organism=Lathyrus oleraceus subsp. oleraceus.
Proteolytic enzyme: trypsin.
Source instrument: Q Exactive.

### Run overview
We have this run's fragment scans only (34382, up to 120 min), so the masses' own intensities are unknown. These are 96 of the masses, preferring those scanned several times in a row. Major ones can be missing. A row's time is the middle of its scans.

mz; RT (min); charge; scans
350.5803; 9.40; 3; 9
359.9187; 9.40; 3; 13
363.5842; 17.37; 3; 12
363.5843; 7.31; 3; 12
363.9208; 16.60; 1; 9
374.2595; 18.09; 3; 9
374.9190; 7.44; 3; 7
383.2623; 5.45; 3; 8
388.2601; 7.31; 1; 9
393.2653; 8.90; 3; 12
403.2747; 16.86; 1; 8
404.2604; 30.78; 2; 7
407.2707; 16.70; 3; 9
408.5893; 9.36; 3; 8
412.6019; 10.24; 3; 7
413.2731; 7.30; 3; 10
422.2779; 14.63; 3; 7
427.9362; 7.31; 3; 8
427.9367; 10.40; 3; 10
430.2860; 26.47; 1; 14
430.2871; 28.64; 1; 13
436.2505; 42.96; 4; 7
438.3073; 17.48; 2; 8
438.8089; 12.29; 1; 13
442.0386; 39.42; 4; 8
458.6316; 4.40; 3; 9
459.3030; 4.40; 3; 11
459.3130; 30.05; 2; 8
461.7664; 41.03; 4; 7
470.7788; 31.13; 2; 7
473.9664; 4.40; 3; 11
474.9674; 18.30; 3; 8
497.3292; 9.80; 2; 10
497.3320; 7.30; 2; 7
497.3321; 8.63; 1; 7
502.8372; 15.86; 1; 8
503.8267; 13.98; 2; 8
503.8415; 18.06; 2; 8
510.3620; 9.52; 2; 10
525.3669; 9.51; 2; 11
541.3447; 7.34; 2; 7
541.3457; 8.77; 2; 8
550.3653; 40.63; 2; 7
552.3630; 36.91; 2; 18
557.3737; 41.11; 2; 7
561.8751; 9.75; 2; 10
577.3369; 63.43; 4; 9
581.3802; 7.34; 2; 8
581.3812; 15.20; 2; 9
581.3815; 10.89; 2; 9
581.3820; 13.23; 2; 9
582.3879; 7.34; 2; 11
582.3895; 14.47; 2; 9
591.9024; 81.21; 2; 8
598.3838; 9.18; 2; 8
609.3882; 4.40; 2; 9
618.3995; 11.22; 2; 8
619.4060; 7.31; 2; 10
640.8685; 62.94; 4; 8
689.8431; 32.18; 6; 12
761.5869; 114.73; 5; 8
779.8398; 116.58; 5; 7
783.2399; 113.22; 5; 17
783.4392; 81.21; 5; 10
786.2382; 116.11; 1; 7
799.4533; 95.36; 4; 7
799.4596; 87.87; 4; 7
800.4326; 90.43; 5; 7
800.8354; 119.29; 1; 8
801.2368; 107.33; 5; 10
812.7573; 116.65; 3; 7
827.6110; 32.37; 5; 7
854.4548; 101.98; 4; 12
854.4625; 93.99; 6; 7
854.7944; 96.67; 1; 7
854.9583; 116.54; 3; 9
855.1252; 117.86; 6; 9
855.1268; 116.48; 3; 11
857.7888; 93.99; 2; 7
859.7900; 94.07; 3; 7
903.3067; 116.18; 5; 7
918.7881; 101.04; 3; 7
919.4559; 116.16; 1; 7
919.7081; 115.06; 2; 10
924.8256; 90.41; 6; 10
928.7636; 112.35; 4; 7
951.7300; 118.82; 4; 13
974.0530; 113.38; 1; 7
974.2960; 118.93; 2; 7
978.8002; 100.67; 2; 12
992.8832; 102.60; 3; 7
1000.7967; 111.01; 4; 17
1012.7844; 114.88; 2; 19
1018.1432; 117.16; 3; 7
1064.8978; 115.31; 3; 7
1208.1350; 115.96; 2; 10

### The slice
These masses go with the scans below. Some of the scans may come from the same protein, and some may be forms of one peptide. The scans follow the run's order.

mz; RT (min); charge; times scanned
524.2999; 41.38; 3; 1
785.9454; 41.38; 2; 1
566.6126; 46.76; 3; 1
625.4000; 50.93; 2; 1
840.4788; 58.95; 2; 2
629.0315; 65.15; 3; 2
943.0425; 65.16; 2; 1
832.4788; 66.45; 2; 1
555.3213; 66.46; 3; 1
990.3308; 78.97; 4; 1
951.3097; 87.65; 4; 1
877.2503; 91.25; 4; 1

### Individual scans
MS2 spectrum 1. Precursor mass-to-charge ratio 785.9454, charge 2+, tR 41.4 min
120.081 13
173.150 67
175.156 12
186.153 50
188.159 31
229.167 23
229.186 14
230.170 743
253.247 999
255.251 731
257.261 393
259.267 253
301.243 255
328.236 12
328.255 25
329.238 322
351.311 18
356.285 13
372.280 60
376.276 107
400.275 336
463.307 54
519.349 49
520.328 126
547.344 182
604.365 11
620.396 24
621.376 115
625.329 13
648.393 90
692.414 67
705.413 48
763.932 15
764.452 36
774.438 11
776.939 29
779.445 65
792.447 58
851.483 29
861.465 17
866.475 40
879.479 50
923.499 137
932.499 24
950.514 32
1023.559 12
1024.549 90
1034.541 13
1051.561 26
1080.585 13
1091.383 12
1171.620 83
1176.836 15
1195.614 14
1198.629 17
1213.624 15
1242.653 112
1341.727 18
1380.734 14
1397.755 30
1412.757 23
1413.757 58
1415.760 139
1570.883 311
Assignments: y1 376.276 | y2 463.307 | y3 520.328 | y4 621.376 | y5 692.414 | y6 779.445 | y7 866.475 | y8 923.499 | y9 1024.549 | y10 1171.620 | y11 1242.653 | b1 329.238 | b2 400.275 | b3 547.344 | b4 648.393 | b5 705.413 | b6 792.447 | b7 879.479 | b8 950.514 | b9 1051.561 | b11 1195.614 | b6-H2O 774.438 | b7-H2O 861.465 | b8-H2O 932.499 | a1 301.243 | a2 372.280 | a3 519.349 | a4 620.396 | a6 764.452 | a7 851.483 | p-H2O(2+) 776.939 | p 1570.883 | imm(F) 120.081 | cleaved tag 230.170
Sequences that fit:
  (tmt)-VAFTGSSATGSK(tmt) 99%

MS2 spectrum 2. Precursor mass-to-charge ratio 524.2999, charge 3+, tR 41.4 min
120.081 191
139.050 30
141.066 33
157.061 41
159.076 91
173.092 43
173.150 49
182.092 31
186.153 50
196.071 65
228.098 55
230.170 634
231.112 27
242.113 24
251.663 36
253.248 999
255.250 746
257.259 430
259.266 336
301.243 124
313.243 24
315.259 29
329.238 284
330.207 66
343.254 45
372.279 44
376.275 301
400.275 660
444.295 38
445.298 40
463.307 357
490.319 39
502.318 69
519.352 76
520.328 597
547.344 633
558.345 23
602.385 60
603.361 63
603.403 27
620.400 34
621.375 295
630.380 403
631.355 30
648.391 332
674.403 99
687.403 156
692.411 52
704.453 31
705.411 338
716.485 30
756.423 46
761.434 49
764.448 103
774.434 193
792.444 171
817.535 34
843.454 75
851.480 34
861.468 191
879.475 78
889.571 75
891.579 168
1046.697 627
The same neutral mass as scan 1, in a different charge state and at about the same time. The peaks in common include that scan's b5, b6, b7, y1, y2, y3, y4 and y5.
Assignments: y1 376.275 | y2 463.307 | y3 520.328 | y4 621.375 | y5 692.411 | b1 329.238 | b2 400.275 | b3 547.344 | b4 648.391 | b5 705.411 | b6 792.444 | b7 879.475 | y2-H2O 445.298 | y3-H2O 502.318 | y3-H2O(2+) 251.663 | y4-H2O 603.361 | y5-H2O 674.403 | y6-H2O 761.434 | b4-H2O 630.380 | b5-H2O 687.403 | b6-H2O 774.434 | b7-H2O 861.468 | a1 301.243 | a2 372.279 | a3 519.352 | a4 620.400 | a6 764.448 | a7 851.480 | internal TG-H2O 141.066 | internal TG 159.076 | internal AT 173.092 | imm(F) 120.081 | cleaved tag 230.170
Sequences that fit:
  (tmt)-VAFTGSSATGSK(tmt) 99%

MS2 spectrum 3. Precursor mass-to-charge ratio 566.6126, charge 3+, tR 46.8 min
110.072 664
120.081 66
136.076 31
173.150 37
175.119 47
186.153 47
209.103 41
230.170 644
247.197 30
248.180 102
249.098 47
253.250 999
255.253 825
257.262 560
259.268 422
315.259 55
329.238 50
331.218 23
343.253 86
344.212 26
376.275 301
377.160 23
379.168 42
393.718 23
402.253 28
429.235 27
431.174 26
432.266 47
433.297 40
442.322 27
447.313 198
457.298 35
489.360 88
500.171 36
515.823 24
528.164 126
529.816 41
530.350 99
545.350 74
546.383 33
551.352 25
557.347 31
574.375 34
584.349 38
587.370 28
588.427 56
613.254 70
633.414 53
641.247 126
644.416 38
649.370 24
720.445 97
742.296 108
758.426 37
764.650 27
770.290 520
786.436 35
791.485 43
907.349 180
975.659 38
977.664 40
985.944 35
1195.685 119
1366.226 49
Assignments: y1 376.275 | y2 447.313 | y3 546.383 | y4 633.414 | y5 720.445 | y6 791.485 | b1 379.168 | b2 528.164 | b3 641.247 | b4 770.290 | b5 907.349 | a2 500.171 | a3 613.254 | a4 742.296 | imm(H) 110.072 | cleaved tag 230.170
Sequences that fit:
  [+229.1629]-C[+45.9877]C[+45.9877]LEHASSVAK[+229.1629] 90%

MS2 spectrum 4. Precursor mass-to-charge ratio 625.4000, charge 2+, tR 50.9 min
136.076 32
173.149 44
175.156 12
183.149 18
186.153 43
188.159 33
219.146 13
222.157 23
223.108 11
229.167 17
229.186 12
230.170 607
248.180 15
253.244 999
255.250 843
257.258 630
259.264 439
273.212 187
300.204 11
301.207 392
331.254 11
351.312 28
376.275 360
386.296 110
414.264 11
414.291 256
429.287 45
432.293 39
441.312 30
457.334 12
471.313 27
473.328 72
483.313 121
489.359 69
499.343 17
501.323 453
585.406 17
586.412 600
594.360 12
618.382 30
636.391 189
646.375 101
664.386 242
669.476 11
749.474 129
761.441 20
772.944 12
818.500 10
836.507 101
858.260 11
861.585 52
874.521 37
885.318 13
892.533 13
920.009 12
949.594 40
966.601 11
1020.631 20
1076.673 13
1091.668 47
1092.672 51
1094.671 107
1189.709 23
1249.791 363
Assignments: y1 376.275 | y2 489.359 | y3 586.412 | y4 749.474 | y5 836.507 | y6 949.594 | b1 301.207 | b2 414.291 | b3 501.323 | b4 664.386 | b5 761.441 | b6 874.521 | y5-H2O 818.500 | b3-H2O 483.313 | b4-H2O 646.375 | a1 273.212 | a2 386.296 | a3 473.328 | a4 636.391 | p 1249.791 | imm(Y) 136.076 | cleaved tag 230.170
Sequences that fit:
  (tmt)-ALSYPLK(tmt) 99%

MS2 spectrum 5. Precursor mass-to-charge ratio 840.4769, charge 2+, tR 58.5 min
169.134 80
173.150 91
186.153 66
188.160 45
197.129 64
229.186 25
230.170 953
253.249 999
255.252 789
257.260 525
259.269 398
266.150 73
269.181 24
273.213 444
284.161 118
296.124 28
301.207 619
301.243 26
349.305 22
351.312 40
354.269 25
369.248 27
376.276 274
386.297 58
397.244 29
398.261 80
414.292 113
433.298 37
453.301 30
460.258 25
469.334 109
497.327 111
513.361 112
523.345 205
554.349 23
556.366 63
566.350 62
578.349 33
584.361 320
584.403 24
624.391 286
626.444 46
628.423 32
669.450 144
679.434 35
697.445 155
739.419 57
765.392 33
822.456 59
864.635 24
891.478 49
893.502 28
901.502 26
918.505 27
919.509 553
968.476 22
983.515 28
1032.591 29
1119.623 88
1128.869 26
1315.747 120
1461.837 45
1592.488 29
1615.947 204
Assignments: y1 376.276 | y2 523.345 | y3 624.391 | y4 739.419 | y6 983.515 | b1 301.207 | b2 398.261 | b3 497.327 | b4 584.361 | b5 697.445 | y5-CH4SO 822.456 | y6-CH4SO 919.509 | y7-CH4SO 1032.591 | y8-CH4SO 1119.623 | y10-CH4SO 1315.747 | b4-H2O 566.350 | b5-H2O 679.434 | a1 273.213 | a3 469.334 | a4 556.366 | a5 669.450 | internal PVS-H2O 266.150 | internal PVS 284.161 | internal PVSL 397.244 | cleaved tag 230.170
Sequences that fit:
  (tmt)-APVSLPM(ox)DTFK(tmt) 99%

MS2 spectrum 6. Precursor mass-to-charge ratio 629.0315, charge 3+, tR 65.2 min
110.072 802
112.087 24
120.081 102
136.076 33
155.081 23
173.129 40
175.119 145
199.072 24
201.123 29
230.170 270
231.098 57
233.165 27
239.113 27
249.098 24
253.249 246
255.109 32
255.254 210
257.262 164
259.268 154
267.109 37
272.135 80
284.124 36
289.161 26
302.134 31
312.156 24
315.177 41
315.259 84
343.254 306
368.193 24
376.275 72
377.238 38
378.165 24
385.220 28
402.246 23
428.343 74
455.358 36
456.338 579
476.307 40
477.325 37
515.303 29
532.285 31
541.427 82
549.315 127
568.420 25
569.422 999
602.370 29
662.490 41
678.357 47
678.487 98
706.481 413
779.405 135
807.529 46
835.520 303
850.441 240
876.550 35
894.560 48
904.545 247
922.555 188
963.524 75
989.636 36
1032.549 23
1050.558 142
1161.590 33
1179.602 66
Assignments: y1 175.119 | y2 289.161 | y3 402.246 | y4 549.315 | y5 678.357 | y6 779.405 | y7 850.441 | y8 963.524 | y9 1050.558 | y10 1179.602 | b1 343.254 | b2 456.338 | b3 569.422 | b4 706.481 | b5 835.520 | b6 922.555 | y2-NH3 272.135 | y3-NH3 385.220 | y4-NH3 532.285 | y9-H2O 1032.549 | y10-H2O 1161.590 | b6-H2O 904.545 | a1 315.259 | a2 428.343 | a3 541.427 | a4 678.487 | a5 807.529 | a6 894.560 | internal SI-CO 173.129 | internal SI 201.123 | internal TE 231.098 | internal HE-CO 239.113 | internal HE-H2O 249.098 | internal HE 267.109 | internal ATE-H2O 284.124 | internal ATE 302.134 | internal TEF 378.165 | imm(H) 110.072 | imm(R-NH3) 112.087 | imm(F) 120.081 | cleaved tag 230.170
Sequences that fit:
  (tmt)-LILHESIATEFLNR 99%

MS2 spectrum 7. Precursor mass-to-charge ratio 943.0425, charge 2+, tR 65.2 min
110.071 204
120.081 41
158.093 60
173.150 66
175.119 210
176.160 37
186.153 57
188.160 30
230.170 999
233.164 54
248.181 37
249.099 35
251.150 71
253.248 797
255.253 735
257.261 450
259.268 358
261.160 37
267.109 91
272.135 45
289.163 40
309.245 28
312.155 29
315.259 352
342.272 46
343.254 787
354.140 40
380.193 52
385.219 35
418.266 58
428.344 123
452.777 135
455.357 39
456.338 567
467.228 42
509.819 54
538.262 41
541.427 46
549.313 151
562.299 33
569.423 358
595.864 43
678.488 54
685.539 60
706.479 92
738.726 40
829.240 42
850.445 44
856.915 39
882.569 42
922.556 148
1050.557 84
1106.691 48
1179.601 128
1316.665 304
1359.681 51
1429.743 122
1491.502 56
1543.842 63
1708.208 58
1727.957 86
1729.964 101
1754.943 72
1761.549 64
The same neutral mass as scan 6, in a different charge state and at about the same time. The peaks in common include that scan's b4, b6, y1, y2, y4, y7, y9 and y10.
Assignments: y1 175.119 | y2 289.163 | y4 549.313 | y7 850.445 | y9 1050.557 | y10 1179.601 | y11 1316.665 | y12 1429.743 | b1 343.254 | b2 456.338 | b3 569.423 | b4 706.479 | b6 922.556 | y1-NH3 158.093 | y2-NH3 272.135 | y3-NH3 385.219 | a1 315.259 | a2 428.344 | a3 541.427 | a4 678.488 | internal FL-CO 233.164 | internal HE-H2O 249.099 | internal LH 251.150 | internal FL 261.160 | internal HE 267.109 | internal HES 354.140 | internal LHE 380.193 | internal LHES 467.228 | imm(H) 110.071 | imm(F) 120.081 | cleaved tag 230.170
Sequences that fit:
  (tmt)-LILHESIATEFLNR 99%

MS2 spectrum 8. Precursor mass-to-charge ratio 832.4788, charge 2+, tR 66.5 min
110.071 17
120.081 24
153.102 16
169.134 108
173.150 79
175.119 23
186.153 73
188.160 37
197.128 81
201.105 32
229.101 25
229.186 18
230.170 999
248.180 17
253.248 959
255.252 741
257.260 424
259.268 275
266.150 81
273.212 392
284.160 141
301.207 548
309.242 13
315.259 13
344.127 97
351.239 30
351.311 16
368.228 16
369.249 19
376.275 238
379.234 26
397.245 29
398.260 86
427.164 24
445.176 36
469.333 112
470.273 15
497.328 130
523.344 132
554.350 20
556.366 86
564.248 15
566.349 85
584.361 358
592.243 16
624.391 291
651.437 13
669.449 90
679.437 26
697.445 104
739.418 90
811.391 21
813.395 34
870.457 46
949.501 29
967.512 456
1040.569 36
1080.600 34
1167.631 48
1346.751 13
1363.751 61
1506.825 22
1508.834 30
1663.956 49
Against scan 5, the neutral mass is about 16.00 Da lighter. Recurring here: scan 5's b2, b3, b4, b5, y1, y2, y3 and y4. Shifted by that mass: scan 5's y6 to 967.512.
Assignments: y1 376.275 | y2 523.344 | y3 624.391 | y4 739.418 | y5 870.457 | y6 967.512 | y7 1080.600 | y8 1167.631 | y10 1363.751 | b1 301.207 | b2 398.260 | b3 497.328 | b4 584.361 | b5 697.445 | b8 1040.569 | y6-H2O 949.501 | b4-H2O 566.349 | b5-H2O 679.437 | a1 273.212 | a3 469.333 | a4 556.366 | a5 669.449 | p 1663.956 | internal PV-CO 169.134 | internal PV 197.128 | internal PM-CO 201.105 | internal PM 229.101 | internal PVS-H2O 266.150 | internal PVS 284.160 | internal PMD 344.127 | internal PVSL 397.245 | internal PMDT 445.176 | internal PMDTF 592.243 | imm(F) 120.081 | cleaved tag 230.170
Sequences that fit:
  (tmt)-APVSLPMDTFK(tmt) 99%

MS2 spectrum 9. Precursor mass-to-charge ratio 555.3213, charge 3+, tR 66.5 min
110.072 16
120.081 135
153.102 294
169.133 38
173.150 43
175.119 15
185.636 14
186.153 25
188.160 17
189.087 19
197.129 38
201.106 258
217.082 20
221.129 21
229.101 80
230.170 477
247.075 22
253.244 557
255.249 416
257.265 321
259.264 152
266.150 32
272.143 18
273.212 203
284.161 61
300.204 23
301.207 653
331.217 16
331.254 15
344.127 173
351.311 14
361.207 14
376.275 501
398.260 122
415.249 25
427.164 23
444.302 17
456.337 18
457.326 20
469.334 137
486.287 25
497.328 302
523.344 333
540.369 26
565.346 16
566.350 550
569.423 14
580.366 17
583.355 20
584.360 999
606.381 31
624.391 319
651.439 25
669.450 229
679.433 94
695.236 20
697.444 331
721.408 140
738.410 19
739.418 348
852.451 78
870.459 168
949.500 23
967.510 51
The same neutral mass as scan 8, in a different charge state and at about the same time. Shared peaks include scan 8's b4, b5, y1, y2, y3, y4, y5 and y6.
Assignments: y1 376.275 | y2 523.344 | y3 624.391 | y4 739.418 | y5 870.459 | y6 967.510 | b1 301.207 | b2 398.260 | b3 497.328 | b4 584.360 | b5 697.444 | y3-H2O 606.381 | y4-H2O 721.408 | y4-H2O(2+) 361.207 | y5-H2O 852.451 | y6-H2O 949.500 | b4-H2O 566.350 | b5-H2O 679.433 | a1 273.212 | a3 469.334 | a5 669.450 | internal PV-CO 169.133 | internal DT-CO 189.087 | internal PV 197.129 | internal PM-CO 201.106 | internal DT 217.082 | internal PM 229.101 | internal MD 247.075 | internal PVS-H2O 266.150 | internal PVS 284.161 | internal PMD 344.127 | imm(F) 120.081 | cleaved tag 230.170
Sequences that fit:
  (tmt)-APVSLPMDTFK(tmt) 99%

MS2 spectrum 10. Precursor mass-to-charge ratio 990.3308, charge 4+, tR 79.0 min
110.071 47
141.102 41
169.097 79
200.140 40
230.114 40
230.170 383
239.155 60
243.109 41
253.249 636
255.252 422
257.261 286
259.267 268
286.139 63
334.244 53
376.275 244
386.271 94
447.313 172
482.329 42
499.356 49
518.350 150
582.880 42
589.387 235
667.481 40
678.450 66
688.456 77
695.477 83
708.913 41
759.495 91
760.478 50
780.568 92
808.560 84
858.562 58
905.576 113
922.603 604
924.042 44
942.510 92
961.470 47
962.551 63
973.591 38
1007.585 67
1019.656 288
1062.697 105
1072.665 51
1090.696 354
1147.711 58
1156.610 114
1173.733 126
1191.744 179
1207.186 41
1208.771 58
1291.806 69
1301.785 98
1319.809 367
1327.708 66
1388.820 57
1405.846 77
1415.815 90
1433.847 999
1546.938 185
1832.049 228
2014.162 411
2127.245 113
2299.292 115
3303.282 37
Assignments: y1 376.275 | y2 447.313 | y3 518.350 | y4 589.387 | y5 688.456 | y6 759.495 | y7 858.562 | y8 973.591 | y9 1072.665 | y16 2014.162 | y16(2+) 1007.585 | y17 2127.245 | y19 2299.292 | b1 386.271 | b2 499.356 | b4 695.477 | b5 808.560 | b6 922.603 | b7 1019.656 | b8 1090.696 | b9 1191.744 | b10 1319.809 | b11 1433.847 | b12 1546.938 | b15 1832.049 | b2-NH3 482.329 | b4-NH3 678.450 | b6-NH3 905.576 | b9-H2O 1173.733 | b10-H2O 1301.785 | b11-NH3(2+) 708.913 | a4 667.481 | a5 780.568 | a8 1062.697 | a10 1291.806 | a11 1405.846 | internal PA-CO 141.102 | internal PA 169.097 | internal TQ 230.114 | internal QN 243.109 | internal IGD 286.139 | cleaved tag 230.170
Sequences that fit:
  (tmt)-RIPVINPATQNIIGDIPAATK(tmt)EDVDVAVAAAK(tmt) 99%

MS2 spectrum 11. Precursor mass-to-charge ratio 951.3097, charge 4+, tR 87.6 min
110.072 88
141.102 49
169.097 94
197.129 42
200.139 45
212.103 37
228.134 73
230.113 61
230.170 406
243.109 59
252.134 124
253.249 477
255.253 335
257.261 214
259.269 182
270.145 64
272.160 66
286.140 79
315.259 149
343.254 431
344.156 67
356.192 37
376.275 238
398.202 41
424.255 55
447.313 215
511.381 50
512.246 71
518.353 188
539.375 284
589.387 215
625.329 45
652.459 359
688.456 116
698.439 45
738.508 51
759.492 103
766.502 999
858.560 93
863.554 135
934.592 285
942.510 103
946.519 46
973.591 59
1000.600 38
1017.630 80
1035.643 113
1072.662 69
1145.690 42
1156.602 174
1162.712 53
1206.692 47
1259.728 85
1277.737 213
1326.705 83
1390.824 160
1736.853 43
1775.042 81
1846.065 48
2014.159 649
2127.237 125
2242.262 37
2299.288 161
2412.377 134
Relative to scan 10, the neutral mass is about 156.08 Da lighter. Recurring here: that scan's y5, y6, y7, y8, y9, y16, y17 and y19. Moved by the same mass: that scan's b6 to 766.502 (b5 here), b7 to 863.554 (b6 here), b8 to 934.592 (b7 here), b9 to 1035.643 (b8 here), b11 to 1277.737 (b10 here).
Assignments: y1 376.275 | y2 447.313 | y3 518.353 | y4 589.387 | y5 688.456 | y6 759.492 | y7 858.560 | y8 973.591 | y9 1072.662 | y13 1775.042 | y14 1846.065 | y16 2014.159 | y17 2127.237 | y18 2242.262 | y19 2299.288 | y20 2412.377 | y20(2+) 1206.692 | b1 343.254 | b3 539.375 | b4 652.459 | b5 766.502 | b6 863.554 | b7 934.592 | b8 1035.643 | b10 1277.737 | b11 1390.824 | b8-H2O 1017.630 | b9-H2O 1145.690 | b10-H2O 1259.728 | a1 315.259 | a3 511.381 | a5 738.508 | internal PA-CO 141.102 | internal PA 169.097 | internal PV 197.129 | internal IN-CO 200.139 | internal NP 212.103 | internal IN 228.134 | internal TQ 230.113 | internal QN 243.109 | internal PAT-H2O 252.134 | internal PAT 270.145 | internal IGD 286.140 | internal TQN 344.156 | internal QNI 356.192 | internal PATQ 398.202 | internal PVIN 424.255 | internal PATQN 512.246 | internal PATQNI 625.329 | internal PAATK(tmt) 698.439 | cleaved tag 230.170
Sequences that fit:
  (tmt)-IPVINPATQNIIGDIPAATK(tmt)EDVDVAVAAAK(tmt) 99%

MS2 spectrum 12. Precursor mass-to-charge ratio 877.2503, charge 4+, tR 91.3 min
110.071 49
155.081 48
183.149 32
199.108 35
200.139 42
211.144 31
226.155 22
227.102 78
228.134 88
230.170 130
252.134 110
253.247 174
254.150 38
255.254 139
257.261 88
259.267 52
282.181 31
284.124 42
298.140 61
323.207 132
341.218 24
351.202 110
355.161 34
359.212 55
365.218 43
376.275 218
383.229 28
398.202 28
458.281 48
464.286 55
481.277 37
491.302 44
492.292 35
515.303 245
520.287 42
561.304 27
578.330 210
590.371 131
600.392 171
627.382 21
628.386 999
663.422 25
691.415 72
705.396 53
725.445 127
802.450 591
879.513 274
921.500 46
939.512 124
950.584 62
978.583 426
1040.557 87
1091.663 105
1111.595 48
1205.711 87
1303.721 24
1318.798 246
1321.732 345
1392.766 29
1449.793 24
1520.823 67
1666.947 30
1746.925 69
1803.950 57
Assignments: y1 376.275 | y2 491.302 | y3 590.371 | y4 705.396 | y5 802.450 | y6 939.512 | y7 1040.557 | y8 1111.595 | y10 1321.732 | y11 1392.766 | y12 1449.793 | y13 1520.823 | y15 1746.925 | y16 1803.950 | b1 359.212 | b2 458.281 | b3 515.303 | b4 628.386 | b5 725.445 | b7 879.513 | b8 978.583 | b9 1091.663 | b10 1205.711 | b11 1318.798 | y6-H2O 921.500 | y10-H2O 1303.721 | a4 600.392 | a8 950.584 | internal PG 155.081 | internal LP-CO 183.149 | internal PE-CO 199.108 | internal LN-CO 200.139 | internal LP 211.144 | internal PE 227.102 | internal LN 228.134 | internal PPG 252.134 | internal PGV 254.150 | internal APL 282.181 | internal GPE 284.124 | internal PEA 298.140 | internal LNI 341.218 | internal PPGV 351.202 | internal GPEA 355.161 | internal GLPP 365.218 | internal PLAT 383.229 | internal PPGVL 464.286 | internal PGVLN 481.277 | internal PLATH 520.287 | internal PPGVLN 578.330 | imm(H) 110.071 | cleaved tag 230.170
Sequences that fit:
  (tmt)-EVGLPPGVLNILTGLGPEAGAPLATHPDVDK(tmt) 99%

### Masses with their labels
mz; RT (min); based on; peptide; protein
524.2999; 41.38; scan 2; (tmt)-VAFTGSSATGSK(tmt); AMADH2
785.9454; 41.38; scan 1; (tmt)-VAFTGSSATGSK(tmt); AMADH2
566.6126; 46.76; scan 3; [+229.1629]-C[+45.9877]C[+45.9877]LEHASSVAK[+229.1629]; RuBisCO large subunit-binding protein subunit beta, chloroplastic (P08927)
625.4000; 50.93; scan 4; (tmt)-ALSYPLK(tmt); RuBisCO large subunit-binding protein subunit beta, chloroplastic (P08927)
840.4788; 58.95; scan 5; (tmt)-APVSLPM(ox)DTFK(tmt); AMADH2
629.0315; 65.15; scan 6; (tmt)-LILHESIATEFLNR; AMADH2
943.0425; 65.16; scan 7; (tmt)-LILHESIATEFLNR; AMADH2
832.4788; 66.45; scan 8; (tmt)-APVSLPMDTFK(tmt); AMADH2
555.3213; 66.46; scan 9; (tmt)-APVSLPMDTFK(tmt); AMADH2
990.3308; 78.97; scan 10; (tmt)-RIPVINPATQNIIGDIPAATK(tmt)EDVDVAVAAAK(tmt); AMADH2
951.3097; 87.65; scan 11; (tmt)-IPVINPATQNIIGDIPAATK(tmt)EDVDVAVAAAK(tmt); AMADH2
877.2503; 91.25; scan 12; (tmt)-EVGLPPGVLNILTGLGPEAGAPLATHPDVDK(tmt); AMADH2

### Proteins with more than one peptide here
- Scans 1, 2, 5, 6, 7, 8, 9, 10, 11 and 12: 6 peptides of Aminoaldehyde dehydrogenase 2, peroxisomal (AMADH2, Q93YB2). These scans cover residues 24-55, 134-144, 203-245 and 300-313 of its 503 residues.
- Scans 3 and 4: 2 peptides of RuBisCO large subunit-binding protein subunit beta, chloroplastic (P08927). These scans cover residues 496-502 and 553-563 of its 595 residues.